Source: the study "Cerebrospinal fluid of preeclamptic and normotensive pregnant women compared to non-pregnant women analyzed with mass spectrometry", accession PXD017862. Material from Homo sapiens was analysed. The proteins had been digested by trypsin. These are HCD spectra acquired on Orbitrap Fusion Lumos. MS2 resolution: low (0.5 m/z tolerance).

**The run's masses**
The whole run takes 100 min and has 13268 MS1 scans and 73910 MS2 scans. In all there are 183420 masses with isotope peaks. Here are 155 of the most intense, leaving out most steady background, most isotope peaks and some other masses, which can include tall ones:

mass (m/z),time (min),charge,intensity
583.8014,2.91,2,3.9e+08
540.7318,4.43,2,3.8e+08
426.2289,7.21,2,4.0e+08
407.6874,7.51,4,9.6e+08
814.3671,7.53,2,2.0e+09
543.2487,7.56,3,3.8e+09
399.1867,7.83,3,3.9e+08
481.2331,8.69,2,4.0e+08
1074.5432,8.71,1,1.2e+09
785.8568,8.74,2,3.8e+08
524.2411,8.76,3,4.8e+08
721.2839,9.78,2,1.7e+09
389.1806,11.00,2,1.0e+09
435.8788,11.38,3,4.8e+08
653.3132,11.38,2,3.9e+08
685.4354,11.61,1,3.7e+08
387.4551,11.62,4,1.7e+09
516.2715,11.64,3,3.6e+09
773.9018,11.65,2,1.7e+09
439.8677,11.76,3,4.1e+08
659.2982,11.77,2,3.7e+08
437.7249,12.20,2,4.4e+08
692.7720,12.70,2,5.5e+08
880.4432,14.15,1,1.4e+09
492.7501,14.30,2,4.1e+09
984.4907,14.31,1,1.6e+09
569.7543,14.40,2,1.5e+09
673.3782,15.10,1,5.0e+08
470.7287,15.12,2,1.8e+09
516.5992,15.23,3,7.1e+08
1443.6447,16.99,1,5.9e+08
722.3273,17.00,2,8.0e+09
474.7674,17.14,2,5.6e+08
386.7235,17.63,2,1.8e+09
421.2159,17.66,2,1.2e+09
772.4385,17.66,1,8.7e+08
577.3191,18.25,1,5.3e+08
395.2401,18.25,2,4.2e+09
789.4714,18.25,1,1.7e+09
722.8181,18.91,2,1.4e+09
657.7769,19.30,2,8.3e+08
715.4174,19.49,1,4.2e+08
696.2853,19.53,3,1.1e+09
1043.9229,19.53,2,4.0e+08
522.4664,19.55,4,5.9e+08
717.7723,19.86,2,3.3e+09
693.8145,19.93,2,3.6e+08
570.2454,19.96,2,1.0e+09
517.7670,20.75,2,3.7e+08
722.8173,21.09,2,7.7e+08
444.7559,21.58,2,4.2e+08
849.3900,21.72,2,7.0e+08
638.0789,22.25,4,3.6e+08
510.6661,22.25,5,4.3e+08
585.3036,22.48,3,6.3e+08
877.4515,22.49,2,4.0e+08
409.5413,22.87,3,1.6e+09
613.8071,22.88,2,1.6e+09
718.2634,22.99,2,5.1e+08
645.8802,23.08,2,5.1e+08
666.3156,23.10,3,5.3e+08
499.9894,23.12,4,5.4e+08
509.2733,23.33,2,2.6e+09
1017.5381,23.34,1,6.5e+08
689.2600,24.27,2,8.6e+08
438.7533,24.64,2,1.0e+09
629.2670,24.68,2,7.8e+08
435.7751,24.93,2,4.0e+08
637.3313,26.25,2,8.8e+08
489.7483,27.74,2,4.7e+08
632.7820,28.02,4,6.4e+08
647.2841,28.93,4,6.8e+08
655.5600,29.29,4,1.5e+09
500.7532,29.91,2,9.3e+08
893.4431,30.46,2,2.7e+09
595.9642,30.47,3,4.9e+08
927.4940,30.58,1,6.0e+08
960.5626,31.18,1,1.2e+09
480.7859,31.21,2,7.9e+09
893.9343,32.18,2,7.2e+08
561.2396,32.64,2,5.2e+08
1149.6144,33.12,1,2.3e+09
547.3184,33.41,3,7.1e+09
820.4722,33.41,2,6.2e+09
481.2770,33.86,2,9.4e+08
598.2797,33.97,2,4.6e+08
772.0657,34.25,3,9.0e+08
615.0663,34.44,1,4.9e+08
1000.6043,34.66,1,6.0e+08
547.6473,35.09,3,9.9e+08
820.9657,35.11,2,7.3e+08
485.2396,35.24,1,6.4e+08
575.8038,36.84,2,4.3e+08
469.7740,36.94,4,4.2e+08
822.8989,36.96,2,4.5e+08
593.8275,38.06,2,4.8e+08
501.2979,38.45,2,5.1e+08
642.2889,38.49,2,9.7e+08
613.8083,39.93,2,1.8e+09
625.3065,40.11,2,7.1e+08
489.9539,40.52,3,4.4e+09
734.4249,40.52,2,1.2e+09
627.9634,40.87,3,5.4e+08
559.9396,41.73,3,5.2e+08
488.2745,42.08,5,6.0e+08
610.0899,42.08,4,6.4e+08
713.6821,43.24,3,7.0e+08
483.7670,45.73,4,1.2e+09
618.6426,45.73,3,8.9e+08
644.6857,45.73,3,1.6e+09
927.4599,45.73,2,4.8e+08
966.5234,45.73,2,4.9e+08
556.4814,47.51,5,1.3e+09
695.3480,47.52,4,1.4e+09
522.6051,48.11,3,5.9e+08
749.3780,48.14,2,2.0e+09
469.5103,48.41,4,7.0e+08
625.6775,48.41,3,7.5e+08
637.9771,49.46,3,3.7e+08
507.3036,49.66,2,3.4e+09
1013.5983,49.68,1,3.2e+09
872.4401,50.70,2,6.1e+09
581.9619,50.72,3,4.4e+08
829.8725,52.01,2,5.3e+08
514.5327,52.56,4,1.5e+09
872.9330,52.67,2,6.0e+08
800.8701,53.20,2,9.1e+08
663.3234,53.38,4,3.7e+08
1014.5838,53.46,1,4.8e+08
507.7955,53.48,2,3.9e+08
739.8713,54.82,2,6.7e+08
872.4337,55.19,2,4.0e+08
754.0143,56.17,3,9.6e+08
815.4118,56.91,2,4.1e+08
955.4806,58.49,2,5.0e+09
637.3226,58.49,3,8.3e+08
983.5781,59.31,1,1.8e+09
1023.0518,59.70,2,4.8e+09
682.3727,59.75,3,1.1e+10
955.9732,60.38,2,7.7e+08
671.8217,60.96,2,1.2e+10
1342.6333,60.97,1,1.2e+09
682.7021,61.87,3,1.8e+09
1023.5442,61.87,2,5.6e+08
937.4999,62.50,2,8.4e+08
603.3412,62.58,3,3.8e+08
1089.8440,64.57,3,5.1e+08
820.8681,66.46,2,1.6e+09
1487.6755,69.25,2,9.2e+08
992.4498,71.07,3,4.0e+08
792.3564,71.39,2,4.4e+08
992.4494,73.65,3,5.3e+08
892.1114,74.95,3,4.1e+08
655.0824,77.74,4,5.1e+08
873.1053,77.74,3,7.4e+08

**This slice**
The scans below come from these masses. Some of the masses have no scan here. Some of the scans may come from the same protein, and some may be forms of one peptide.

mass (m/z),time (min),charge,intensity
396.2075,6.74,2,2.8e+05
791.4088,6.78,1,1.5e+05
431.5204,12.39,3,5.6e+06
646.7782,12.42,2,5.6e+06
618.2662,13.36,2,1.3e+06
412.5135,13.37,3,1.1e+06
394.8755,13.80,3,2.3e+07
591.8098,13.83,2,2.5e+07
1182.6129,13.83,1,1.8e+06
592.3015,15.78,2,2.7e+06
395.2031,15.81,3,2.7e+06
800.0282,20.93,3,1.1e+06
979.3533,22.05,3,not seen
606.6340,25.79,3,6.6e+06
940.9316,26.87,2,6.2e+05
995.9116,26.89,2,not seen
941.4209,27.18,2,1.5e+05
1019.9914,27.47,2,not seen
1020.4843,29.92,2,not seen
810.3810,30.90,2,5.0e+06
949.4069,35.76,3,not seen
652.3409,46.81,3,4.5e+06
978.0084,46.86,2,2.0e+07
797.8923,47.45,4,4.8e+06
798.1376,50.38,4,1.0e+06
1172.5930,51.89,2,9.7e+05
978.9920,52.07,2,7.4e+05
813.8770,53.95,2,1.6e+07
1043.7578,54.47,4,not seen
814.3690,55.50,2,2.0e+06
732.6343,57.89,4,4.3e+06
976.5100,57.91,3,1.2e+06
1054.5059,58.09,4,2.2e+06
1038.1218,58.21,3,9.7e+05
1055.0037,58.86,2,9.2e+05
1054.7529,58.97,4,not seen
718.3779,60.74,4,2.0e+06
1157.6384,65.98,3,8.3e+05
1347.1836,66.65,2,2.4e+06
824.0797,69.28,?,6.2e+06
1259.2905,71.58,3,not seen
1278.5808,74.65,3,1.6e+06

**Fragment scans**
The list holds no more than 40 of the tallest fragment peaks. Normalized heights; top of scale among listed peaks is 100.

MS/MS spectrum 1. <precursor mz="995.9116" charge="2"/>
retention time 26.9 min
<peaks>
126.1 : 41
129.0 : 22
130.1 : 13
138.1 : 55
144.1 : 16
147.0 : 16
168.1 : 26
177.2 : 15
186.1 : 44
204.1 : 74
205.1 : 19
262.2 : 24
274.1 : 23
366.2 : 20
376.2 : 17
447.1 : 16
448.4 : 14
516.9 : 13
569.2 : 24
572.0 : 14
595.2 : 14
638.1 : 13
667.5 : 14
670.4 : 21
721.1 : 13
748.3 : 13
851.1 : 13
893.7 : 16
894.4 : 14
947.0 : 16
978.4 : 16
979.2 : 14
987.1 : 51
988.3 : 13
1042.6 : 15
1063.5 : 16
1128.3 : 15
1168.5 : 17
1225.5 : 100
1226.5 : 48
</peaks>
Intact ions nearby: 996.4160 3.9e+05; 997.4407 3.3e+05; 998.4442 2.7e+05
Interpreted peaks: 147.0 y1, 569.2 y4, 670.4 y5, 1225.5 y10, 721.1 y12^2+, 638.1 b5, 1063.5 b9, 748.3 b6-18, 262.2 y2 or b2, 987.1 prec-18^2+, 1226.5 y10 isotope
Candidate: FNC[Carbamidomethyl]ESKPEAEETC[Carbamidomethyl]FDK
Reliability: 99%
Alternative assignments: none
From: Fibronectin (FN1, P02751)

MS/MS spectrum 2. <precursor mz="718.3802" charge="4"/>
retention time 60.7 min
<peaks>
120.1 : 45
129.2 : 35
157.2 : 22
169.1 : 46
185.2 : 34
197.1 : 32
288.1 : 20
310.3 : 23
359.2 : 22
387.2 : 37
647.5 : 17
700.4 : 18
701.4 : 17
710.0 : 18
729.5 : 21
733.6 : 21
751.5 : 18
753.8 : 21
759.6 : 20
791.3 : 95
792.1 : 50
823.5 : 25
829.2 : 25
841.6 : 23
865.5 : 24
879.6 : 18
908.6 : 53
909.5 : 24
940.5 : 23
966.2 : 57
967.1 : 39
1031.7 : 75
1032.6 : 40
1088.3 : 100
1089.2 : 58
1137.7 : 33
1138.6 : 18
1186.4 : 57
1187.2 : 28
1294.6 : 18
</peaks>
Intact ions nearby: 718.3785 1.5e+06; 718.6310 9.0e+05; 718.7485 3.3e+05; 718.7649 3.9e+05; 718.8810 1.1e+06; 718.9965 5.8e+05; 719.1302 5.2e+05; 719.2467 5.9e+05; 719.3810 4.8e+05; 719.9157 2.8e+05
Interpreted peaks: 647.5 y11^2+, 759.6 y13^2+, 823.5 y14^2+, 908.6 y16^2+, 1031.7 y18^2+, 1137.7 y20^2+, 1186.4 y21^2+, 791.3 y21^3+, 185.2 b2, 288.1 b3, 387.2 b4, 129.2 y1-18, 157.2 a2, 359.2 a4, 829.2 b16-18^2+ or y22^3+, 940.5 y8 or b9, 966.2 y17^2+ or b18^2+, 1088.3 y19^2+ or b20^2+, 120.1 imm(F)
Candidate: IACVLPVLMDGIQSHPQKPFYTVGEK
Reliability: 99%
Alternative assignments: none
From: Complement component C7 (C7, P10643)

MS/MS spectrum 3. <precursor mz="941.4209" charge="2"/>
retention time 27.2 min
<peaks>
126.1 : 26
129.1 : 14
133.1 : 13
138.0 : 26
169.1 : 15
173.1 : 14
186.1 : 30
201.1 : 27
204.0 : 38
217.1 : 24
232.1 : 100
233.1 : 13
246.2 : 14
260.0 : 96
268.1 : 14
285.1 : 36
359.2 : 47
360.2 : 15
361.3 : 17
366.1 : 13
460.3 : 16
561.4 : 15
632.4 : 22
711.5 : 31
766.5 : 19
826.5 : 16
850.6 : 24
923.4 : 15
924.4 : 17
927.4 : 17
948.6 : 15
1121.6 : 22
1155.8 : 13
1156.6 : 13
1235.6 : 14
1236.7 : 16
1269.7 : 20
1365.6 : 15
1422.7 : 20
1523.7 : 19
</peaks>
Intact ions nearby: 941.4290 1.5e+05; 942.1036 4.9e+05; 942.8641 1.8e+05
Interpreted peaks: 246.2 y2, 361.3 y3, 561.4 y5, 632.4 y6, 1121.6 y11, 1236.7 y12, 1365.6 y13, 1422.7 y14, 1523.7 y15, 260.0 b2, 359.2 b3, 129.1 y1-18, 133.1 a1, 232.1 a2, 460.3 b4 or y4, 360.2 b3 isotope
Candidate: C[Carbamidomethyl]VVTGEDGSESEATVN[Deamidated]VK
Reliability: 95%
Alternative assignments: none
From: Neural cell adhesion molecule 1 (NCAM1, P13591)

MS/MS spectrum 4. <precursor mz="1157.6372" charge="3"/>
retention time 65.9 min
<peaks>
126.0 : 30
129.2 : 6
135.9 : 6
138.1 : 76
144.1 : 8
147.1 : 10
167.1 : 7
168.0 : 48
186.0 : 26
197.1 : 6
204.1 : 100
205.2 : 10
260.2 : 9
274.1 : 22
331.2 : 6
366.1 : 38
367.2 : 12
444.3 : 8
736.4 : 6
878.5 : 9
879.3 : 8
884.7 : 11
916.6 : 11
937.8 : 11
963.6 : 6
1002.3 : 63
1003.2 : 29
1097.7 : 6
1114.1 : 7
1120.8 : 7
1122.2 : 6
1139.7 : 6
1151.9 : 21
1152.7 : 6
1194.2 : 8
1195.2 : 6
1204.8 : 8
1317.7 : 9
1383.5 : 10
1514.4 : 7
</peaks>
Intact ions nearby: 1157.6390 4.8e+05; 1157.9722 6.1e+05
Interpreted peaks: 147.1 y1, 260.2 y2, 331.2 y3, 444.3 y4, 1317.7 b12, 937.8 b18^2+, 1002.3 b19^2+, 1194.2 b23^2+, 129.2 y1-18, 1120.8 b22-18^2+, 135.9 imm(Y)
Candidate: EVVPRPRPGVTEATITGLEPGTEYTIYVIALK at M+1
Reliability: 40%
Alternative assignments: none
From: Fibronectin (FN1, P02751), if the peptide is right

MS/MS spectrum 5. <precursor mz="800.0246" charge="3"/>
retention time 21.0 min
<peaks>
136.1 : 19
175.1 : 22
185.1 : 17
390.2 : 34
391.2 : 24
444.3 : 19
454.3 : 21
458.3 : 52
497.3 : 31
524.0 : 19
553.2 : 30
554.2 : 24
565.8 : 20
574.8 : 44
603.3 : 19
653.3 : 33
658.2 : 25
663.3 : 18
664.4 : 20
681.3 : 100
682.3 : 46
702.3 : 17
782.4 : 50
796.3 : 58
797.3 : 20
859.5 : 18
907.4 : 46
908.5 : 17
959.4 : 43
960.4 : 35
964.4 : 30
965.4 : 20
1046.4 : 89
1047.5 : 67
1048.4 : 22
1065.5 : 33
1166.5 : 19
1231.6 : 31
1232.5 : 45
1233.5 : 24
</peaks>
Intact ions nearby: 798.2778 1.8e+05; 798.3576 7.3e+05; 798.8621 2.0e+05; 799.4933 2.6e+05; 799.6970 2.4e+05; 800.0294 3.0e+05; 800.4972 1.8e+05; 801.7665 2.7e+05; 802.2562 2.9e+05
Interpreted peaks: 175.1 y1, 390.2 y3, 553.2 y4, 682.3 y5, 796.3 y6, 959.4 y7, 1046.4 y8, 1232.5 y10, 859.5 y15^2+, 185.1 b4^2+, 497.3 b5, 681.3 b7, 907.4 b9, 454.3 b9^2+, 964.4 b10, 1065.5 b11, 1166.5 b12, 658.2 y11-18^2+, 663.3 b7-18, 574.8 b12-18^2+, 603.3 b13-18^2+, 653.3 a7, 524.0 y8^2+ or b11-18^2+, 664.4 b7-17 or y5-18, 136.1 imm(Y), 797.3 y6 isotope, 908.5 b9 isotope, 965.4 b10 isotope, 1047.5 y8 isotope, 1233.5 y10 isotope
Candidate: RPGGEPSPEGTTGQ[Deamidated]SYNQ[Deamidated]YSQR
Reliability: 40%
Alternative assignments: RPGGEPSPEGTTGQ[Deamidated]SYNQYSQ[Deamidated]R - 35%; RPGGEPSPEGTTGQSYN[Deamidated]Q[Deamidated]YSQR - 10%; RPGGEPSPEGTTGQSYN[Deamidated]QYSQ[Deamidated]R - 10%
From: Fibronectin (FN1, P02751)

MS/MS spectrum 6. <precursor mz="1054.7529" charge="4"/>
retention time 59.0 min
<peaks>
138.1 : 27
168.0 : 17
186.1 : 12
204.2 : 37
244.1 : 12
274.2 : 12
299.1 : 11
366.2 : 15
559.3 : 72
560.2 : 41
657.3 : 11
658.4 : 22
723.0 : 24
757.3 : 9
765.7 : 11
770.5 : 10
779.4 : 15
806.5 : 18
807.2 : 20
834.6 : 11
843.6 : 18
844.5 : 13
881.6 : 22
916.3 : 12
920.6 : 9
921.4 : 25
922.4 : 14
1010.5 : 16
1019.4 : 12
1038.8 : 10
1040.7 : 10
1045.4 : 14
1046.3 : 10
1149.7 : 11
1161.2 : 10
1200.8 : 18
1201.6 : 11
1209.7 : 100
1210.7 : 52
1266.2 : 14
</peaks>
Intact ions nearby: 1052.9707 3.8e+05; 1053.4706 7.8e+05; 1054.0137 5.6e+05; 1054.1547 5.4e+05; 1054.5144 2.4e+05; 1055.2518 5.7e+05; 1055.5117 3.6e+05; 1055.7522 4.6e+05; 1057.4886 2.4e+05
Interpreted peaks: 921.4 y7, 1038.8 y18^2+, 1161.2 y21^2+, 1209.7 y22^2+, 1266.2 y23^2+, 723.0 b14^2+, 779.4 b15^2+, 843.6 b16^2+, 757.3 y6-17, 922.4 y7 isotope
Candidate: TPFVTHPGYDTGNGIQLPGTSGQ[Deamidated]QPSVGQQMIFEEHGFR
Reliability: 15%
Alternative assignments: TPFVTHPGYDTGNGIQLPGTSGQQ[Deamidated]PSVGQQMIFEEHGFR - 15%; TPFVTHPGYDTGNGIQLPGTSGQQPSVGQQ[Deamidated]MIFEEHGFR - 10%; TPFVTHPGYDTGNGIQLPGTSGQQPSVGQ[Deamidated]QMIFEEHGFR - 10%
From: Fibronectin (FN1, P02751), if the peptide is right

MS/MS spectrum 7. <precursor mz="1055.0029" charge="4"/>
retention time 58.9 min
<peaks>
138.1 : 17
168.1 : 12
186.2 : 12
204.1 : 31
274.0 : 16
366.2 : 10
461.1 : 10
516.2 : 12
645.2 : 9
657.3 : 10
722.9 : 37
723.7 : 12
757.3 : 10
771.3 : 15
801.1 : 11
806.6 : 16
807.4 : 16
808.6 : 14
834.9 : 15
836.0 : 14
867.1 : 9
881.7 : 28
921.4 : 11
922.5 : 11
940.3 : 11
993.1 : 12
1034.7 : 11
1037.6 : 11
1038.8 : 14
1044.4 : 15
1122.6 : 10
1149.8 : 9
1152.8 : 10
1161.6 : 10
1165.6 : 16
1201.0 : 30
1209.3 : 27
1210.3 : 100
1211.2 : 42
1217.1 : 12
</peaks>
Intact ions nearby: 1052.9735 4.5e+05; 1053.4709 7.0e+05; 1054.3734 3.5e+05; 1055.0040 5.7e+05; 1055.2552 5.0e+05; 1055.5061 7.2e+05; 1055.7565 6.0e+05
Interpreted peaks: 516.2 y4, 645.2 y5, 921.4 y7, 1165.6 y9, 1038.8 y18^2+, 722.9 b14^2+, 757.3 y6-17, 1034.7 y8 or y29^3+
Candidate: TPFVTHPGYDTGNGIQLPGTSGQQPSVGQ[Deamidated]QMIFEEHGFR at M+1
Reliability: 30%
Alternative assignments: TPFVTHPGYDTGNGIQLPGTSGQ[Deamidated]QPSVGQQMIFEEHGFR at M+1 - 20%
From: Fibronectin (FN1, P02751), if the peptide is right

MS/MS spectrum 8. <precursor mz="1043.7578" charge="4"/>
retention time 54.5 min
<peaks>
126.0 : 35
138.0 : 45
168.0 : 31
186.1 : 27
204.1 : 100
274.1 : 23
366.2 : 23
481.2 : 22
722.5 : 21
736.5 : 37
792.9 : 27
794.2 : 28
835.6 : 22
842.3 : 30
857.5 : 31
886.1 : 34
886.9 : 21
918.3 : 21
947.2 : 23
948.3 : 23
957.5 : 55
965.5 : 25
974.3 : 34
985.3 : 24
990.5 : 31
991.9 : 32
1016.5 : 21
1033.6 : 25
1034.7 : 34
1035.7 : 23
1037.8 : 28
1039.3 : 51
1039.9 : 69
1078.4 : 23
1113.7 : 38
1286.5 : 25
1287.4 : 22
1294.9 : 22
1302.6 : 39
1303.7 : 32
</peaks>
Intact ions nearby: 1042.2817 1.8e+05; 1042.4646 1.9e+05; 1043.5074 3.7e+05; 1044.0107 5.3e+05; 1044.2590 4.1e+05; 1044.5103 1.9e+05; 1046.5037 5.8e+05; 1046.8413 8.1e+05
Interpreted peaks: 835.6 y6, 1302.6 y10, 974.3 y16^2+, 1037.8 y17^2+, 1286.5 y32^3+, 481.2 b8^2+, 736.5 b12^2+, 792.9 b13^2+, 857.5 b14^2+, 886.1 b15^2+, 991.9 b17^2+, 957.5 b25^3+, 1039.3 prec-18^4+, 1303.7 y10 isotope
Candidate: NTVHDQEHIMEHLEGVINKPEAEMSPQELQLHYFK at M+1
Reliability: 85%
Alternative assignments: none
From: Multiple coagulation factor deficiency protein 2 (MCFD2, Q8NI22)

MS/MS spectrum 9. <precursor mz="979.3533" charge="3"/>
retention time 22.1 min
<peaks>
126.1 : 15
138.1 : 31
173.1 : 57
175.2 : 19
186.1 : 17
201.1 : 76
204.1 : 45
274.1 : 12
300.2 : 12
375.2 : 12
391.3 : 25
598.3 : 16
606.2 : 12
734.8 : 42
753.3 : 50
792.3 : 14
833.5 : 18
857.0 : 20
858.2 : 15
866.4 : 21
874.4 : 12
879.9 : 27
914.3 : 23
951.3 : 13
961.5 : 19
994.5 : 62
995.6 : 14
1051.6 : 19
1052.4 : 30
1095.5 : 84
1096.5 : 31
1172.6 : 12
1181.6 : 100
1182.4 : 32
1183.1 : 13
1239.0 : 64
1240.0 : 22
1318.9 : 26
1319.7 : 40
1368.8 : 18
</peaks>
Interpreted peaks: 175.2 y1, 391.3 y3, 951.3 y7, 598.3 y9^2+, 792.3 y13^2+, 857.0 y14^2+, 914.3 y15^2+, 994.5 y16^2+, 1095.5 y18^2+, 1181.6 y20^2+, 1239.0 y21^2+, 1318.9 y22^2+, 879.9 y22^3+, 1368.8 y23^2+, 201.1 b2, 300.2 b3, 1172.6 y20-18^2+, 173.1 a2, 734.8 y12^2+ or b13^2+
Candidate: SLVC[Carbamidomethyl]N[Deamidated]GDSDC[Carbamidomethyl]DEDSADEDRC[Carbamidomethyl]EDSER
Reliability: 90%
Alternative assignments: none
From: Complement component C7 (C7, P10643)

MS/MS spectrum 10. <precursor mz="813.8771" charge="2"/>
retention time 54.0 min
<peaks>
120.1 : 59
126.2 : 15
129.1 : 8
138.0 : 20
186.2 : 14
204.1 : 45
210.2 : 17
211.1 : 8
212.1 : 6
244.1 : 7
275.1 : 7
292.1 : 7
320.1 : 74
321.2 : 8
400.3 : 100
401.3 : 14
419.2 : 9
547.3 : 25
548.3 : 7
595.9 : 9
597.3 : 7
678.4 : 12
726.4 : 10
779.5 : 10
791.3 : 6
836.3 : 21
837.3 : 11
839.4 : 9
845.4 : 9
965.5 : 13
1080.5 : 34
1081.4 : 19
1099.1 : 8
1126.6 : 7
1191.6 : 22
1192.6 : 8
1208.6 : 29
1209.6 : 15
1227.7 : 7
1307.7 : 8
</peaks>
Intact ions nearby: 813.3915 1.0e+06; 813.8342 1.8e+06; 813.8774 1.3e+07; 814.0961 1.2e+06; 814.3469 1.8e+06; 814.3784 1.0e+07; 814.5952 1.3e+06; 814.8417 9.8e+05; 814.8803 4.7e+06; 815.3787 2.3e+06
Interpreted peaks: 204.1 y2, 400.3 y4, 678.4 y6, 779.5 y7, 836.3 y8, 965.5 y9, 1208.6 y11, 1307.7 y12, 320.1 b3, 419.2 b4, 791.3 b7, 1227.7 b11, 129.1 y1-18, 186.2 y2-18, 1191.6 y11-17, 595.9 y11-18^2+, 292.1 a3, 547.3 b5 or y5, 1080.5 y10 or b10, 120.1 imm(F), 401.3 y4 isotope, 837.3 y8 isotope, 1192.6 y11-17 isotope, 1209.6 y11 isotope
Candidate: DGFVQDEGTMFPVGK
Reliability: 99%
Alternative assignments: none
From: Complement component C7 (C7, P10643)

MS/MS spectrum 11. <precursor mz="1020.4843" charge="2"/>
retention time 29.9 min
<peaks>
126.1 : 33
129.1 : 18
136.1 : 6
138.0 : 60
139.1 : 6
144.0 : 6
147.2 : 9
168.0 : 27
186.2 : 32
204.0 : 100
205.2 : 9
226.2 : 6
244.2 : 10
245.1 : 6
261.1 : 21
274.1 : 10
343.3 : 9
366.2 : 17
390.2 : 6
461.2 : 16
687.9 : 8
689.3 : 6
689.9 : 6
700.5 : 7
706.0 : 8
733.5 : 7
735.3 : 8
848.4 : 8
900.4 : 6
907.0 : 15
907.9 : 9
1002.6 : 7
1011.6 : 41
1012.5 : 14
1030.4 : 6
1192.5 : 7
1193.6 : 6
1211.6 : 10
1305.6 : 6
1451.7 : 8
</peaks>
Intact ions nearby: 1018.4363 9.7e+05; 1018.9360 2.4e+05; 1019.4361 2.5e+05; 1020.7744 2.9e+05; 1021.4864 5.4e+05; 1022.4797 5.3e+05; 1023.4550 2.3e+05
Interpreted peaks: none made
Candidate: not identified

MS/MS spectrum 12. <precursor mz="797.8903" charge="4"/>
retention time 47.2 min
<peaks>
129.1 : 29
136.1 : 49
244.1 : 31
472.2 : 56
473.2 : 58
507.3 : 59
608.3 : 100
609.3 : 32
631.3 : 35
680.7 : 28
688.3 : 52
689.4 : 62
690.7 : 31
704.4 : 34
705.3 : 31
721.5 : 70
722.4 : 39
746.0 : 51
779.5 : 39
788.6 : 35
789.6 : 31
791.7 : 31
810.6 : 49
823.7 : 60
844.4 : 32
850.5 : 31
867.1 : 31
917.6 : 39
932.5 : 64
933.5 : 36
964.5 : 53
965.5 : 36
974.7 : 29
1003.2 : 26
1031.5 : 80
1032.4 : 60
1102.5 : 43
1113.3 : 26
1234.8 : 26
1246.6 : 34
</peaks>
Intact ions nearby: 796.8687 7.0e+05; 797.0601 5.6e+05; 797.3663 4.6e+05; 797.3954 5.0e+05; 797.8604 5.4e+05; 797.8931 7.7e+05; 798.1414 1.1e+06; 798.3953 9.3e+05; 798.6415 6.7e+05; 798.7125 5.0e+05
Interpreted peaks: 507.3 y4, 608.3 y5, 721.5 y6, 850.5 y7, 964.5 y8, 844.4 b7, 689.4 b12^2+, 746.0 b13^2+, 810.6 b14^2+, 867.1 b15^2+, 917.6 b16^2+, 631.3 b17^3+, 1031.5 b19^2+, 688.3 b19^3+, 1113.3 b20^2+, 1234.8 b22^2+, 823.7 b22^3+, 129.1 a1, 680.7 b12-18^2+ or b12-17^2+, 1003.2 b18^2+ or y18-18^2+, 136.1 imm(Y), 609.3 y5 isotope, 722.4 y6 isotope, 965.5 y8 isotope
Candidate: RPSC[Carbamidomethyl]DIDKPPPNIELTGNGYNELTGQFR
Reliability: 99%
Alternative assignments: none
From: Complement component C7 (C7, P10643)

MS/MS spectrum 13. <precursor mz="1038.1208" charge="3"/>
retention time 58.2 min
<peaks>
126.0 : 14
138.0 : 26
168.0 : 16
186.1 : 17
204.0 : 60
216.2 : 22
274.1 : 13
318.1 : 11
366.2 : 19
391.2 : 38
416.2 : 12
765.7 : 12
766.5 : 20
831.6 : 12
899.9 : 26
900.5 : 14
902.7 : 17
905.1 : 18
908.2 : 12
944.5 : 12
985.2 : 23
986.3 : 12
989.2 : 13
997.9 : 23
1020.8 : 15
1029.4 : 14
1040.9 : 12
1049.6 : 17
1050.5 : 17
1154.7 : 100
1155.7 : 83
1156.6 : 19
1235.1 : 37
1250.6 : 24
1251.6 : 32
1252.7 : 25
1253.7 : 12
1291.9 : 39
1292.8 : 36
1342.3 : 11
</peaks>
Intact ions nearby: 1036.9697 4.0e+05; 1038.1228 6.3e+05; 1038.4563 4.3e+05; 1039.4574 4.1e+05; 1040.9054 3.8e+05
Interpreted peaks: 391.2 y3, 318.1 y5^2+, 765.7 y13^2+, 831.6 y14^2+, 905.1 y15^2+, 985.2 y16^2+, 1049.6 y17^2+, 1154.7 y19^2+, 1291.9 y21^2+, 216.2 b2, 1040.9 y17-17^2+ or y17-18^2+
Candidate: TNTNVNC[Carbamidomethyl]PIEC[Carbamidomethyl]FMPLDVQ[Deamidated]ADREDSRE at M+1
Reliability: 85%
Alternative assignments: none
From: Fibronectin (FN1, P02751)

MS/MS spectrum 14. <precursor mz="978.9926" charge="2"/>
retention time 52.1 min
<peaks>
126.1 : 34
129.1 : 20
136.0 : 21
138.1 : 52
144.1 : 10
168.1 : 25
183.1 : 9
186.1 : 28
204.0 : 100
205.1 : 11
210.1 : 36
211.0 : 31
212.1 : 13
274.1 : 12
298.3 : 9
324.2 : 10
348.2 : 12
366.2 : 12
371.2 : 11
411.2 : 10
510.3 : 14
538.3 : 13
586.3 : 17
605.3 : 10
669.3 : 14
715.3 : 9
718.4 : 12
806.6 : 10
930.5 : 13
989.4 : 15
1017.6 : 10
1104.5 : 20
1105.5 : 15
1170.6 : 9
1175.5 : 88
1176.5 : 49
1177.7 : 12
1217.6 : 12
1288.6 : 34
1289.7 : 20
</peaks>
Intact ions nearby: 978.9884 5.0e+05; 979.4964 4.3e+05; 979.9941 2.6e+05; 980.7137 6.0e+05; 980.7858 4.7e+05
Interpreted peaks: 371.2 y3, 989.4 y9, 1175.5 y11, 1288.6 y12, 806.6 y15^2+, 669.3 b6, 538.3 b5-18, 1176.5 y11 isotope, 1289.7 y12 isotope
Candidate: EESPLLIGQ[Deamidated]Q[Deamidated]STVSDVPR
Reliability: 75%
Alternative assignments: none
From: Fibronectin (FN1, P02751), if the peptide is right

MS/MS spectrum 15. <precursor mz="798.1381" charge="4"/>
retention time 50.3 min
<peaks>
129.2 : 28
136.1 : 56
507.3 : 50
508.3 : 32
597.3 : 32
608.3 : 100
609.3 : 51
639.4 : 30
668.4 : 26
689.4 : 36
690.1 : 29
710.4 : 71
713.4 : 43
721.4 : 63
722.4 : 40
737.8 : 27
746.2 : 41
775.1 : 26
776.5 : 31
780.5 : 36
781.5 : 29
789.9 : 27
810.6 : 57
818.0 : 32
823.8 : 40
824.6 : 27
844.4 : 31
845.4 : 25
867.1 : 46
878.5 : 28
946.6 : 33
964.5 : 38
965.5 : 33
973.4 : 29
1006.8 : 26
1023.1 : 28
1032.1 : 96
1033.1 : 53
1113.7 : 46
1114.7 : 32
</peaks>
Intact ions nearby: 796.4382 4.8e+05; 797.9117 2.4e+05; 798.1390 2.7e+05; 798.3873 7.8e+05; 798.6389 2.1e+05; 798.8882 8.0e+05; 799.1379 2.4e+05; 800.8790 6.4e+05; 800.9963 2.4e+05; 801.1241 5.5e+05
Interpreted peaks: 507.3 y4, 608.3 y5, 721.4 y6, 964.5 y8, 844.4 b7, 689.4 b12^2+, 746.2 b13^2+, 810.6 b14^2+, 867.1 b15^2+, 1032.1 b19^2+, 1113.7 b20^2+, 823.8 b22^3+, 1023.1 b19-18^2+, 129.2 a1, 136.1 imm(Y), 609.3 y5 isotope
Candidate: RPSC[Carbamidomethyl]DIDKPPPNIELTGN[Deamidated]GYNELTGQFR
Reliability: 35%
Alternative assignments: none
From: Complement component C7 (C7, P10643), if the peptide is right

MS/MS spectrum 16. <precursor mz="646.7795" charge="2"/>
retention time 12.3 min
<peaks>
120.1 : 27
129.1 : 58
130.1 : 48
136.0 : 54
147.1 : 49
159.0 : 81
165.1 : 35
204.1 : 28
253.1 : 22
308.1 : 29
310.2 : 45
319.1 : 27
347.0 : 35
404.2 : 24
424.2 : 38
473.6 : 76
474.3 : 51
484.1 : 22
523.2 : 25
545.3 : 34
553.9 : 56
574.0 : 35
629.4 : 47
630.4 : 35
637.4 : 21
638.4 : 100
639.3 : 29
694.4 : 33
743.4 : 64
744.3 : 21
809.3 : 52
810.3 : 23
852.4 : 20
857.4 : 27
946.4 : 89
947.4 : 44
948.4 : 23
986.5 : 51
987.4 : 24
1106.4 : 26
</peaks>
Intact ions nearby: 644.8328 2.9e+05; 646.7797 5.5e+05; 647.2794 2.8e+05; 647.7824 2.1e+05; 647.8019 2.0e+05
Interpreted peaks: 147.1 y1, 310.2 y2, 424.2 y3, 523.2 y4, 694.4 y6, 809.3 y7, 946.4 y8, 473.6 y8^2+, 1106.4 y9, 553.9 y9^2+, 347.0 b2, 484.1 b3, 574.0 b9^2+, 129.1 y1-18, 852.4 b7-17, 319.1 a2, 136.0 imm(Y), 810.3 y7 isotope, 947.4 y8 isotope
Candidate: WC[Carbamidomethyl]HDNGVNYK
Reliability: 99%
Alternative assignments: none
From: Fibronectin (FN1, P02751)

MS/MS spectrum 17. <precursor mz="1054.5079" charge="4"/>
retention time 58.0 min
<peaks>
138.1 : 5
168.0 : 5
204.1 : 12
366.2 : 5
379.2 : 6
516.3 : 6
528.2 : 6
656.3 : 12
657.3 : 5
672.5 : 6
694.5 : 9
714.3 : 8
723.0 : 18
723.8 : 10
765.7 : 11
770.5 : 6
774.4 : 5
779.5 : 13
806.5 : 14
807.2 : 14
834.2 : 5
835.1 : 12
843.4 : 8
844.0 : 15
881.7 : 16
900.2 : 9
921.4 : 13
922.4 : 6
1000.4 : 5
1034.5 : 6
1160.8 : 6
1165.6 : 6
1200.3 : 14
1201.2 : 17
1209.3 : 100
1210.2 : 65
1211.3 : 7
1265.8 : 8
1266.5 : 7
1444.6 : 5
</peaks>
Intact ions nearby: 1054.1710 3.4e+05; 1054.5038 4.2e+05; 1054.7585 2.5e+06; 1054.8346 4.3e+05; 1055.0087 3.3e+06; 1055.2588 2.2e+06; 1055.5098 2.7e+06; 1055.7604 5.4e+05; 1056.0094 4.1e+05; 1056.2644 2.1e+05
Interpreted peaks: 379.2 y3, 516.3 y4, 774.4 y6, 921.4 y7, 1034.5 y8, 1165.6 y9, 881.7 y15^2+, 1160.8 y21^2+, 1209.3 y22^2+, 806.5 y22^3+, 1265.8 y23^2+, 1000.4 b9, 694.5 b13^2+, 1444.6 b14, 723.0 b14^2+, 779.5 b15^2+, 843.4 b16^2+, 900.2 b17^2+, 1200.3 y22-18^2+, 528.2 b5-18, 922.4 y7 isotope
Candidate: TPFVTHPGYDTGNGIQLPGTSGQQPSVGQQMIFEEHGFR
Reliability: 90%
Alternative assignments: none
From: Fibronectin (FN1, P02751)

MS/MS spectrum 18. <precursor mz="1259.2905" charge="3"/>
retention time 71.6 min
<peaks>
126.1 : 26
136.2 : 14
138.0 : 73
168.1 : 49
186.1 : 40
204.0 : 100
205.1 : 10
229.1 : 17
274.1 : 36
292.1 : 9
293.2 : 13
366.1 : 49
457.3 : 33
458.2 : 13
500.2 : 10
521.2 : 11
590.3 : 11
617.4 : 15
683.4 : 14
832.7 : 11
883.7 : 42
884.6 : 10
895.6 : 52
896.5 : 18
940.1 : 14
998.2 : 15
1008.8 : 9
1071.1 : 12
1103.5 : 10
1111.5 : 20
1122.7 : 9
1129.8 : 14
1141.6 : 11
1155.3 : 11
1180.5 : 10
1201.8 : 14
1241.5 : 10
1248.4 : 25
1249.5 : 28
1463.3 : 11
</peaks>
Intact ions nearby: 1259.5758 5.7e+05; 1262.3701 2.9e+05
Interpreted peaks: 457.3 y4, 683.4 y6, 895.6 y8, 1008.8 y9, 1122.7 y10, 883.7 y17^2+, 940.1 y18^2+, 1248.4 y23^2+, 832.7 y23^3+, 1463.3 y27^2+, 229.1 b2, 521.2 b4, 136.2 imm(Y), 458.2 y4 isotope, 896.5 y8 isotope
Candidate: VEYELSEEGDEPQYLDLPSTATSVNIPDLLPGRK at M+1
Reliability: 85%
Alternative assignments: none
From: Fibronectin (FN1, P02751)

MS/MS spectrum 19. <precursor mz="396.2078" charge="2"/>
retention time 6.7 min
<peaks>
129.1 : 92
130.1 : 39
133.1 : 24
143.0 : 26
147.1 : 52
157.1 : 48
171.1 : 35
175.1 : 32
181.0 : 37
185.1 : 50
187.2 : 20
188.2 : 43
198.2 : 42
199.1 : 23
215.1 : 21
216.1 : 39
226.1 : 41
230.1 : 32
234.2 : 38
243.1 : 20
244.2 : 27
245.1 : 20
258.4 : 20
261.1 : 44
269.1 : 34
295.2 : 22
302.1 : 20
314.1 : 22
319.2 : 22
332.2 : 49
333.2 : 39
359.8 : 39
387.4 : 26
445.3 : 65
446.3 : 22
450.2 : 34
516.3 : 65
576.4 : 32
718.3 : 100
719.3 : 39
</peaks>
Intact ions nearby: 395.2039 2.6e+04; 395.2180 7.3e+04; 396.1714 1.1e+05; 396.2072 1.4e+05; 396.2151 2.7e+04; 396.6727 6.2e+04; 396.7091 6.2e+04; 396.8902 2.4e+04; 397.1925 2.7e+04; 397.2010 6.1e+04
Interpreted peaks: 147.1 y1, 261.1 y2, 332.2 y3, 445.3 y4, 576.4 y5, 216.1 b2, 129.1 y1-18, 243.1 y2-18, 244.2 y2-17, 188.2 a2, 319.2 a3, 387.4 prec-18^2+, 446.3 y4 isotope
Candidate: NTMLANK
Reliability: 99%
Alternative assignments: none
From: GDNF family receptor alpha-2 (GFRA2, O00451)

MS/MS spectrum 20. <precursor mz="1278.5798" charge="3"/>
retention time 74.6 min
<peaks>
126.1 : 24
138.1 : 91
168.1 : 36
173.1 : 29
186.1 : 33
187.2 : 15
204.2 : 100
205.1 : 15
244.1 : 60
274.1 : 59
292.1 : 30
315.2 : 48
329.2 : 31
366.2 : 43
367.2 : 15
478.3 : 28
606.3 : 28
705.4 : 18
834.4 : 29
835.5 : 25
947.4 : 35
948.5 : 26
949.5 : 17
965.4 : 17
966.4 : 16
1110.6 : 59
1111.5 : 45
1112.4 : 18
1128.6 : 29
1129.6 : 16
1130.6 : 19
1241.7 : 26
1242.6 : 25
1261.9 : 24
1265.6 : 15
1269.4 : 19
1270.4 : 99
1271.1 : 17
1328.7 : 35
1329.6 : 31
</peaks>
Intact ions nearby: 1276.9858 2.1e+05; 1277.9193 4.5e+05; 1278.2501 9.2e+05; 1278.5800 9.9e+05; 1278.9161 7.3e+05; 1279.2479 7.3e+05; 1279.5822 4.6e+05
Interpreted peaks: 244.1 y2, 315.2 y3, 478.3 y4, 606.3 y5, 705.4 y6, 834.4 y7, 1110.6 y9, 1241.7 y10, 1328.7 y11, 1130.6 y20^2+, 329.2 b3, 965.4 b9, 1128.6 b10, 173.1 a2, 947.4 y8 or b9-18, 1111.5 y9 isotope, 1129.6 b10 isotope, 1242.6 y10 isotope, 1329.6 y11 isotope
Candidate: SIQYTDAGEYIC[Carbamidomethyl]TASN[Deamidated]TIGQDSQSMYLEVQYAPK at M+1
Reliability: 65%
Alternative assignments: SIQYTDAGEYIC[Carbamidomethyl]TASNTIGQ[Deamidated]DSQSMYLEVQYAPK at M+1 - 15%
From: Neural cell adhesion molecule 1 (NCAM1, P13591), if the peptide is right

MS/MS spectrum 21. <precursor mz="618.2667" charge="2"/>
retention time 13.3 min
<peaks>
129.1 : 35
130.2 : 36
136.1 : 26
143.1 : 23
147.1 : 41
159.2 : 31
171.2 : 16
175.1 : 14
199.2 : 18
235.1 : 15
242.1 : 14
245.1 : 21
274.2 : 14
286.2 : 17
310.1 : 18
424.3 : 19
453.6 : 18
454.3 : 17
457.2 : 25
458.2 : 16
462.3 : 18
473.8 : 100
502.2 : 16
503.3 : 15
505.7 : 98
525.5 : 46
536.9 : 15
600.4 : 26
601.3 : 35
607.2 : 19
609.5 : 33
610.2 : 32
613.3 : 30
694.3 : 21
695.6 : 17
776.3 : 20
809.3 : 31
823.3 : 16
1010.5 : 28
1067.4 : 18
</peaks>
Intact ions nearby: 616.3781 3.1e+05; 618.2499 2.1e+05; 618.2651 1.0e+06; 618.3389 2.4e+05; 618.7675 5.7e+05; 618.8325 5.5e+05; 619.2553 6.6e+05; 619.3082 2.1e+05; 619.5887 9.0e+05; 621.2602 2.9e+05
Relative to scan 16, the neutral mass is about 57.03 Da lighter. The peaks in common include scan 16's y1, y2, y3, y6, y7 and y8^2+. Shifted by that mass, divided by the ion's charge: scan 16's y9^2+ to 525.5.
Interpreted peaks: 147.1 y1, 310.1 y2, 424.3 y3, 694.3 y6, 809.3 y7, 473.8 y8^2+, 525.5 y9^2+, 129.1 y1-18, 609.5 prec-18^2+, 610.2 prec-17^2+, 136.1 imm(Y)
Candidate: WCHDNGVNYK
Reliability: 99%
Alternative assignments: none
From: Fibronectin (FN1, P02751)

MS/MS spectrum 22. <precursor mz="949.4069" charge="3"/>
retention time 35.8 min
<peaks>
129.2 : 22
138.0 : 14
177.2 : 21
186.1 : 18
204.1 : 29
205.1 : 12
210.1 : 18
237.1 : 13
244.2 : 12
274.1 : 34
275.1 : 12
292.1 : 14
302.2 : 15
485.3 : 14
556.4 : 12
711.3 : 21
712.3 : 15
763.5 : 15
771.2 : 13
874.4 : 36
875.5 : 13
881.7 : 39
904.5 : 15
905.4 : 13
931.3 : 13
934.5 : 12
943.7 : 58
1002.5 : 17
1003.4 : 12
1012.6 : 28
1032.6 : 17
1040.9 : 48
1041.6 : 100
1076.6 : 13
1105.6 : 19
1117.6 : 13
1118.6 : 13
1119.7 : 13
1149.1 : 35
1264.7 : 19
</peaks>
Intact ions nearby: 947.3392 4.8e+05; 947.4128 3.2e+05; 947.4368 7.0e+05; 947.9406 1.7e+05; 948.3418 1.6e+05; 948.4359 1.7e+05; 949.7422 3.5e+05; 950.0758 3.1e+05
Interpreted peaks: 711.3 y6, 874.4 y7, 1002.5 y8, 1117.6 y9, 1264.7 y10, 763.5 y12^2+, 1040.9 y17^2+, 244.2 b2-18, 943.7 prec-18^3+, 875.5 y7 isotope, 1003.4 y8 isotope
Candidate: FNC[Carbamidomethyl]ESKPEAEETC[Carbamidomethyl]FDKYTGNTYR
Reliability: 90%
Alternative assignments: none
From: Fibronectin (FN1, P02751)

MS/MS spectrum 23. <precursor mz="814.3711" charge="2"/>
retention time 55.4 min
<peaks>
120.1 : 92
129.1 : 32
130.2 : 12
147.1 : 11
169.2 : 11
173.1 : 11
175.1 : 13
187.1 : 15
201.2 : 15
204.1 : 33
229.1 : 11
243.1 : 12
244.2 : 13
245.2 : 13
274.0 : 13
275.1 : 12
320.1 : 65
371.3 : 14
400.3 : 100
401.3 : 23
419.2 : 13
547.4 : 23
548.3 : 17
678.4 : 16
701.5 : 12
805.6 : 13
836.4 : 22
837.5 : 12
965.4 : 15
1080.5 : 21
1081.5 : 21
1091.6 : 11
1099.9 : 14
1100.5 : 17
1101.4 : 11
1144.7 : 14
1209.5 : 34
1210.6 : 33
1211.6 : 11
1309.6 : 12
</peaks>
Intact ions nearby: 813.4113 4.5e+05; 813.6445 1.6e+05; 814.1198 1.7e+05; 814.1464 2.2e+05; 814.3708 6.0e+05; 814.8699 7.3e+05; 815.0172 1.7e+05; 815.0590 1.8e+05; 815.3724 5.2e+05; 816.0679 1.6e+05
Compared with scan 10, this peptide measures about 0.99 Da heavier. Recurring here: scan 10's b3, b4, y2, y4, y6, y8 and y9.
Interpreted peaks: 147.1 y1, 204.1 y2, 400.3 y4, 547.4 y5, 678.4 y6, 836.4 y8, 965.4 y9, 1080.5 y10, 1209.5 y11, 173.1 b2, 320.1 b3, 419.2 b4, 129.1 y1-18, 187.1 y2-17, 805.6 prec-18^2+, 120.1 imm(F), 401.3 y4 isotope, 837.5 y8 isotope
Candidate: DGFVQ[Deamidated]DEGTMFPVGK
Reliability: 98%
Alternative assignments: none
From: Complement component C7 (C7, P10643)

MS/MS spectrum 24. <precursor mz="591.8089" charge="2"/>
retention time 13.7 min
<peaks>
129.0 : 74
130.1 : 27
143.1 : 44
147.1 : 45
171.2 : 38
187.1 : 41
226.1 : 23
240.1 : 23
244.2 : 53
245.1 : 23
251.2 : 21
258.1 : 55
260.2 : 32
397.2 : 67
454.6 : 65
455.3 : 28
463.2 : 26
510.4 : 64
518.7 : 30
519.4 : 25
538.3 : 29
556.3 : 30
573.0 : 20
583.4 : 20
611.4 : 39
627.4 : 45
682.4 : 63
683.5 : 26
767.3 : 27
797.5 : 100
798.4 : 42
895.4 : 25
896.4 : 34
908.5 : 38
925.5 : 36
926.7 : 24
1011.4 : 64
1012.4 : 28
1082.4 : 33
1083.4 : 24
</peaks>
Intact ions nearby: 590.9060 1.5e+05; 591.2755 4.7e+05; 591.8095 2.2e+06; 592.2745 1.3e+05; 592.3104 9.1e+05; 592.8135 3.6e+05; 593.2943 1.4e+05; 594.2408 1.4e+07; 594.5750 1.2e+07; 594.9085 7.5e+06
Interpreted peaks: 147.1 y1, 260.2 y2, 397.2 y3, 510.4 y4, 611.4 y5, 682.4 y6, 797.5 y7, 925.5 y8, 463.2 y8^2+, 556.3 y10^2+, 129.0 b2, 258.1 b3, 240.1 b3-18, 895.4 a9, 518.7 b10^2+ or y9-18^2+, 683.5 y6 isotope, 798.4 y7 isotope, 926.7 y8 isotope
Candidate: AGEQDATIHLK
Reliability: 99%
Alternative assignments: none
From: Neural cell adhesion molecule 1 (NCAM1, P13591)

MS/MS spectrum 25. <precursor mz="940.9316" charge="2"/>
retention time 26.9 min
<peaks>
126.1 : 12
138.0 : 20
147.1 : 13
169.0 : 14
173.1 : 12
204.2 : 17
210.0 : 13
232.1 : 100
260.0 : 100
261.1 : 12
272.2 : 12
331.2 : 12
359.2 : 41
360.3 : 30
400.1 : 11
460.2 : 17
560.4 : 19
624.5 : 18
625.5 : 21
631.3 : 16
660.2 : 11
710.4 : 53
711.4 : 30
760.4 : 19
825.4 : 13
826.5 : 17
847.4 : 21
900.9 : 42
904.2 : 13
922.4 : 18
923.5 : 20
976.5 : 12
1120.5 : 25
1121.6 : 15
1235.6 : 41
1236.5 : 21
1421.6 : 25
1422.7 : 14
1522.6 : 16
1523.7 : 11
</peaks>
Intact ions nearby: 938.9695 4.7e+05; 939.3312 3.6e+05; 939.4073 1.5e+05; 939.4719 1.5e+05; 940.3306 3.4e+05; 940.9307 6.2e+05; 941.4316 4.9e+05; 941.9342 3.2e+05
Interpreted peaks: 147.1 y1, 560.4 y5, 631.3 y6, 760.4 y7, 847.4 y8, 976.5 y9, 1120.5 y11, 1235.6 y12, 1421.6 y14, 1522.6 y15, 260.0 b2, 359.2 b3, 460.2 b4, 232.1 a2, 331.2 a3, 1121.6 y11 isotope, 1236.5 y12 isotope, 1422.7 y14 isotope, 1523.7 y15 isotope
Candidate: C[Carbamidomethyl]VVTGEDGSESEATVNVK
Reliability: 99%
Alternative assignments: none
From: Neural cell adhesion molecule 1 (NCAM1, P13591)

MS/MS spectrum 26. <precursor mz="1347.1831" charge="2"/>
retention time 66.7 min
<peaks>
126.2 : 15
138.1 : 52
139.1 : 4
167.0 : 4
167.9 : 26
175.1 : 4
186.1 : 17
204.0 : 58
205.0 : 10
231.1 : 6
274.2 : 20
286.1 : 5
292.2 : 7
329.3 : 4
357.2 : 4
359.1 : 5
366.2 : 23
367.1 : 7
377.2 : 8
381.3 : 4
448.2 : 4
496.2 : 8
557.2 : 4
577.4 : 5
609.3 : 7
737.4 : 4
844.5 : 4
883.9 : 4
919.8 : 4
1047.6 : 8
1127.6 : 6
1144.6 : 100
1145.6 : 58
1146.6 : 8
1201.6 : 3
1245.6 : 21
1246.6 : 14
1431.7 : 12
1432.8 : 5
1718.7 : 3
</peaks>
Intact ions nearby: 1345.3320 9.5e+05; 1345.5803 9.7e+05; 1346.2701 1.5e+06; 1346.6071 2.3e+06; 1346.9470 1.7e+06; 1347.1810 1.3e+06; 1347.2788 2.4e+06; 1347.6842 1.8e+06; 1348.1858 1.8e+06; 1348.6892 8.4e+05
Interpreted peaks: 175.1 y1, 496.2 y4, 609.3 y5, 737.4 y6, 1047.6 y9, 1144.6 y10, 1245.6 y11, 1431.7 y12, 1718.7 y15, 577.4 b5, 1127.6 y10-17, 231.1 b2-18, 359.1 b3-18, 844.5 b8-18, 448.2 a4, 1145.6 y10 isotope, 1246.6 y11 isotope, 1432.8 y12 isotope
Candidate: FTQVTPTSLSAQ[Deamidated]WTPPNVQLTGYR
Reliability: 80%
Alternative assignments: none
From: Fibronectin (FN1, P02751), if the peptide is right

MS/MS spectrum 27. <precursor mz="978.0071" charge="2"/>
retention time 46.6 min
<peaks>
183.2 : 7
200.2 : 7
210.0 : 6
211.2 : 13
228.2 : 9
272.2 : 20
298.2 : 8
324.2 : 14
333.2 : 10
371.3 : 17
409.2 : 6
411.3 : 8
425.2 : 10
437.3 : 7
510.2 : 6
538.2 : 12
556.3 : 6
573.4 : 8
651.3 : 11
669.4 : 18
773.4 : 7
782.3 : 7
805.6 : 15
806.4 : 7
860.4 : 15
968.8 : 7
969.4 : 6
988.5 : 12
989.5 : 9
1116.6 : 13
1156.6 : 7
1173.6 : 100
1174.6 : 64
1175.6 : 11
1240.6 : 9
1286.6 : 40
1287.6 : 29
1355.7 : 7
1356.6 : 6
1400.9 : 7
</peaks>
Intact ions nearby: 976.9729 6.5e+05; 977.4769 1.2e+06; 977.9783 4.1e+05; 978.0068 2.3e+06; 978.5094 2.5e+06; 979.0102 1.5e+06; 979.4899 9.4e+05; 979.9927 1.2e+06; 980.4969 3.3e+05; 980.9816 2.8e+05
Interpreted peaks: 272.2 y2, 371.3 y3, 573.4 y5, 773.4 y7, 860.4 y8, 988.5 y9, 1116.6 y10, 1173.6 y11, 1286.6 y12, 805.6 y15^2+, 669.4 b6, 782.3 b7, 1156.6 y11-17, 425.2 b4-18, 538.2 b5-18, 651.3 b6-18, 989.5 y9 isotope, 1174.6 y11 isotope, 1287.6 y12 isotope
Candidate: EESPLLIGQQSTVSDVPR
Reliability: 99%
Alternative assignments: none
From: Fibronectin (FN1, P02751)

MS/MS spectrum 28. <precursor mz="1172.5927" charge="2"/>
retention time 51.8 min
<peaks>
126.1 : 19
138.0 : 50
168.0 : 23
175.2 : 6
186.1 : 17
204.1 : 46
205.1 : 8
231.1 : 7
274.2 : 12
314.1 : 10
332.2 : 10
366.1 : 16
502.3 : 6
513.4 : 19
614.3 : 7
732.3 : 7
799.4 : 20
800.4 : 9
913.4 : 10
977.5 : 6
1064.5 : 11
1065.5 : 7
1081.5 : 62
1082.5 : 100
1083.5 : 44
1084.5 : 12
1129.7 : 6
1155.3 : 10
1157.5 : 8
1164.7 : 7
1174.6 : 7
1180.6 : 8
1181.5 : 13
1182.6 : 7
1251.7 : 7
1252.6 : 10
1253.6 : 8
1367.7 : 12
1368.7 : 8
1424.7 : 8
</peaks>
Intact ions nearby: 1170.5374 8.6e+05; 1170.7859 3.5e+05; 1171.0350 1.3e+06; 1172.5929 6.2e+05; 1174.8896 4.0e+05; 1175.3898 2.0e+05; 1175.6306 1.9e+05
Interpreted peaks: 175.2 y1, 513.4 y4, 614.3 y5, 799.4 y7, 1082.5 y10, 1181.5 y11, 1252.6 y12, 1367.7 y13, 231.1 b2, 332.2 b3, 977.5 b9, 1164.7 y11-17, 314.1 b3-18, 732.3 b7-18, 1064.5 a10 or y10-18, 800.4 y7 isotope, 1083.5 y10 isotope, 1182.6 y11 isotope, 1253.6 y12 isotope, 1368.7 y13 isotope
Candidate: TETITGFQVDAVPAN[Deamidated]GQTPIQR
Reliability: 35%
Alternative assignments: none
From: Fibronectin (FN1, P02751), if the peptide is right

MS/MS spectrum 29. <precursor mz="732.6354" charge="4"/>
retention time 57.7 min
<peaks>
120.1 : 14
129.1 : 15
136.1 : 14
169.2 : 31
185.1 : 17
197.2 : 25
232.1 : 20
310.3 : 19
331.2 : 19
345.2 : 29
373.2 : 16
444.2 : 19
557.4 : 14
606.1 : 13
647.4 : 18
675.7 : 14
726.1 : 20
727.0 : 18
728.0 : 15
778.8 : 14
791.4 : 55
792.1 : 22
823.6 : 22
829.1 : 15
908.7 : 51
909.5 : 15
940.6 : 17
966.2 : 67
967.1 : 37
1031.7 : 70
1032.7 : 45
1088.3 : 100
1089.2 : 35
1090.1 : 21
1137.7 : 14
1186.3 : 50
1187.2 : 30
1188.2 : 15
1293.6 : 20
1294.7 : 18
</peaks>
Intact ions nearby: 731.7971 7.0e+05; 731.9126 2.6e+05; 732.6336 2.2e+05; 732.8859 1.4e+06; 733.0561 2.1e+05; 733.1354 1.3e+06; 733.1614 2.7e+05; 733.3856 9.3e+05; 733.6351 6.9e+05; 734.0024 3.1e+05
Compared with scan 2, the neutral mass is about 57.02 Da heavier. The peaks in common include that scan's b2, y11^2+, y14^2+, y16^2+, y18^2+, y20^2+, y21^2+ and y21^3+. Shifted by that mass: scan 2's b3 to 345.2, b4 to 444.2.
Interpreted peaks: 940.6 y8, 1293.6 y11, 647.4 y11^2+, 823.6 y14^2+, 908.7 y16^2+, 606.1 y16^3+, 966.2 y17^2+, 1031.7 y18^2+, 1088.3 y19^2+, 726.1 y19^3+, 1137.7 y20^2+, 1186.3 y21^2+, 791.4 y21^3+, 829.1 y22^3+, 185.1 b2, 345.2 b3, 444.2 b4, 557.4 b5, 129.1 y1-18, 120.1 imm(F), 136.1 imm(Y), 1294.7 y11 isotope
Candidate: IAC[Carbamidomethyl]VLPVLMDGIQSHPQKPFYTVGEK
Reliability: 90%
Alternative assignments: none
From: Complement component C7 (C7, P10643)

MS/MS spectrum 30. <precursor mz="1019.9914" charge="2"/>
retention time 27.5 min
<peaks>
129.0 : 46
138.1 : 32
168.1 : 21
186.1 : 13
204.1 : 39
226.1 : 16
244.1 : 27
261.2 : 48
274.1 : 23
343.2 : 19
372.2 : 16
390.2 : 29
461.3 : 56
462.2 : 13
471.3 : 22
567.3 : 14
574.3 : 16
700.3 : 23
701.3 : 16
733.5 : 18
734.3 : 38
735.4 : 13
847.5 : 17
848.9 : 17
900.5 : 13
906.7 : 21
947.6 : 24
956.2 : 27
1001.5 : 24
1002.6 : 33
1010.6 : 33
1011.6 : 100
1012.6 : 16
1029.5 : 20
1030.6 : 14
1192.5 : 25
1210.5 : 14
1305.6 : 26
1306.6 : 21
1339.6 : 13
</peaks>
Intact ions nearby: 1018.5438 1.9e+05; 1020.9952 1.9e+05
Interpreted peaks: 261.2 y2, 390.2 y3, 461.3 y4, 574.3 y5, 734.3 y6, 847.5 y7, 1010.6 y8, 1210.5 y10, 1339.6 y11, 848.9 y14^2+, 906.7 y15^2+, 956.2 y16^2+, 343.2 b3, 471.3 b4, 700.3 b6, 900.5 b8, 1029.5 b9, 1192.5 b10, 1305.6 b11, 733.5 b12^2+, 129.0 y1-18, 244.1 y2-17, 372.2 y3-18, 567.3 b5-18, 1001.5 a9, 462.2 y4 isotope, 735.4 y6 isotope, 1030.6 b9 isotope, 1306.6 b11 isotope
Candidate: KVDKNDEAEYIC[Carbamidomethyl]IAENK
Reliability: 99%
Alternative assignments: none
From: Neural cell adhesion molecule 1 (NCAM1, P13591)

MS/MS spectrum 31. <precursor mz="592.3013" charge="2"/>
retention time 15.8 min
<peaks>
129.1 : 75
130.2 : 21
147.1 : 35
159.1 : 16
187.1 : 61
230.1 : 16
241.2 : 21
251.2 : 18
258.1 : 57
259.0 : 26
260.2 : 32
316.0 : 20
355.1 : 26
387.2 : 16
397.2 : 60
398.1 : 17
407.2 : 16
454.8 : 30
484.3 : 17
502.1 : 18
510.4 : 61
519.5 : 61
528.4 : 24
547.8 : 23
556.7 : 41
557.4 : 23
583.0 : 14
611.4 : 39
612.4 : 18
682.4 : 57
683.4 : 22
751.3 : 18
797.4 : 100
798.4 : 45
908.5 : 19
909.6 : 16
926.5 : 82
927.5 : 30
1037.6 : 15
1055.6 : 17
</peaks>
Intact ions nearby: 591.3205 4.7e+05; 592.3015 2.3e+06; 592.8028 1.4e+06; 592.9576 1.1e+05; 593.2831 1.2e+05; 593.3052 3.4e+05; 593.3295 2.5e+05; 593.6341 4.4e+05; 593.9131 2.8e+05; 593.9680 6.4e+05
Against scan 24, this peptide measures about 0.98 Da heavier. Shared peaks include scan 24's y1, y2, y3, y4, y5, y6, y7 and y10^2+.
Interpreted peaks: 147.1 y1, 260.2 y2, 397.2 y3, 510.4 y4, 611.4 y5, 682.4 y6, 797.4 y7, 926.5 y8, 1055.6 y9, 528.4 y9^2+, 556.7 y10^2+, 258.1 b3, 387.2 b4, 502.1 b5, 908.5 y8-18, 547.8 y10-18^2+, 230.1 a3, 129.1 b2 or y1-18, 1037.6 b10 or y9-18, 398.1 y3 isotope, 612.4 y5 isotope, 683.4 y6 isotope, 798.4 y7 isotope, 927.5 y8 isotope
Candidate: AGEQ[Deamidated]DATIHLK
Reliability: 98%
Alternative assignments: none
From: Neural cell adhesion molecule 1 (NCAM1, P13591)

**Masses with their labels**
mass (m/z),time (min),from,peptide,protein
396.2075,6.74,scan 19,NTMLANK,GFRA2
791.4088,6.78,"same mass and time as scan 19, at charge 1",NTMLANK,GFRA2
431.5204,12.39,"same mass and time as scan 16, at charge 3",WC[Carbamidomethyl]HDNGVNYK,FN1
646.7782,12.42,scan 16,WC[Carbamidomethyl]HDNGVNYK,FN1
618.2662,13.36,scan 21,WCHDNGVNYK,FN1
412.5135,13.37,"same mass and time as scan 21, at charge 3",WCHDNGVNYK,FN1
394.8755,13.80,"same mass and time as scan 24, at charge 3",AGEQDATIHLK,NCAM1
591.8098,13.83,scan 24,AGEQDATIHLK,NCAM1
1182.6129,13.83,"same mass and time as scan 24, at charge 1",AGEQDATIHLK,NCAM1
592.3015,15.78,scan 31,AGEQ[Deamidated]DATIHLK,NCAM1
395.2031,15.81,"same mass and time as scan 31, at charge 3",AGEQ[Deamidated]DATIHLK,NCAM1
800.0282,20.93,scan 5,RPGGEPSPEGTTGQ[Deamidated]SYNQ[Deamidated]YSQR (site uncertain),FN1
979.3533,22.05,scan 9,SLVC[Carbamidomethyl]N[Deamidated]GDSDC[Carbamidomethyl]DEDSADEDRC[Carbamidomethyl]EDSER,C7
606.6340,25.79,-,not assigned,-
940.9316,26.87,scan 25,C[Carbamidomethyl]VVTGEDGSESEATVNVK,NCAM1
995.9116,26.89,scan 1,FNC[Carbamidomethyl]ESKPEAEETC[Carbamidomethyl]FDK,FN1
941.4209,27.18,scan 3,C[Carbamidomethyl]VVTGEDGSESEATVN[Deamidated]VK,NCAM1
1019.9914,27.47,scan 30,KVDKNDEAEYIC[Carbamidomethyl]IAENK,NCAM1
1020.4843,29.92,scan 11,not assigned,-
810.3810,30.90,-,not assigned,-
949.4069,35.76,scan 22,FNC[Carbamidomethyl]ESKPEAEETC[Carbamidomethyl]FDKYTGNTYR,FN1
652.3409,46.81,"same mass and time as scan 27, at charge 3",EESPLLIGQQSTVSDVPR,FN1
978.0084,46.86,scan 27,EESPLLIGQQSTVSDVPR,FN1
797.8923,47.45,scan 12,RPSC[Carbamidomethyl]DIDKPPPNIELTGNGYNELTGQFR,C7
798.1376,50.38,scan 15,RPSC[Carbamidomethyl]DIDKPPPNIELTGN[Deamidated]GYNELTGQFR (only a guess),"C7, if the peptide is right"
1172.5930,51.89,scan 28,TETITGFQVDAVPAN[Deamidated]GQTPIQR (only a guess),"FN1, if the peptide is right"
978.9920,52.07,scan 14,EESPLLIGQ[Deamidated]Q[Deamidated]STVSDVPR (uncertain),"FN1, if the peptide is right"
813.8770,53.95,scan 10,DGFVQDEGTMFPVGK,C7
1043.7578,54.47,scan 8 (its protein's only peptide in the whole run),NTVHDQEHIMEHLEGVINKPEAEMSPQELQLHYFK at M+1,MCFD2 (rests on one peptide)
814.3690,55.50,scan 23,DGFVQ[Deamidated]DEGTMFPVGK,C7
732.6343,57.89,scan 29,IAC[Carbamidomethyl]VLPVLMDGIQSHPQKPFYTVGEK,C7
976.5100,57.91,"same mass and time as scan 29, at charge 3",IAC[Carbamidomethyl]VLPVLMDGIQSHPQKPFYTVGEK,C7
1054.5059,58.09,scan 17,TPFVTHPGYDTGNGIQLPGTSGQQPSVGQQMIFEEHGFR,FN1
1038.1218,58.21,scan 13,TNTNVNC[Carbamidomethyl]PIEC[Carbamidomethyl]FMPLDVQ[Deamidated]ADREDSRE at M+1,FN1
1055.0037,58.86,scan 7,TPFVTHPGYDTGNGIQLPGTSGQQPSVGQ[Deamidated]QMIFEEHGFR at M+1 (only a guess),"FN1, if the peptide is right"
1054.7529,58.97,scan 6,TPFVTHPGYDTGNGIQLPGTSGQ[Deamidated]QPSVGQQMIFEEHGFR (only a guess),"FN1, if the peptide is right"
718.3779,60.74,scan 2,IACVLPVLMDGIQSHPQKPFYTVGEK,C7
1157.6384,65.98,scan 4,EVVPRPRPGVTEATITGLEPGTEYTIYVIALK at M+1 (only a guess),"FN1, if the peptide is right"
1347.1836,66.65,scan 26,FTQVTPTSLSAQ[Deamidated]WTPPNVQLTGYR (uncertain),"FN1, if the peptide is right"
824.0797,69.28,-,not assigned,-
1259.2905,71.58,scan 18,VEYELSEEGDEPQYLDLPSTATSVNIPDLLPGRK at M+1,FN1
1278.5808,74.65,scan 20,SIQYTDAGEYIC[Carbamidomethyl]TASN[Deamidated]TIGQDSQSMYLEVQYAPK at M+1 (uncertain),"NCAM1, if the peptide is right"

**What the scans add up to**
- Scans 1, 5, 13, 16, 17, 18, 21, 22 and 27: 8 peptides of Fibronectin (FN1, P02751). These scans cover residues 85-107, 752-785, 1526-1543, 2111-2149, 2341-2350, 2426-2447 and 2452-2477 of its 2477 residues. Scans 4, 6, 7, 14, 26 and 28 may belong here too.
- Scans 2, 9, 10, 12, 23 and 29: 4 peptides of Complement component C7 (C7, P10643). These scans cover residues 100-152, 579-593 and 629-654 of its 843 residues. Scan 15 may belong here too.
- Scans 3, 24, 25, 30 and 31: 3 peptides of Neural cell adhesion molecule 1 (NCAM1, P13591). These scans cover residues 96-113 and 276-303 of its 858 residues. Scan 20 may belong here too.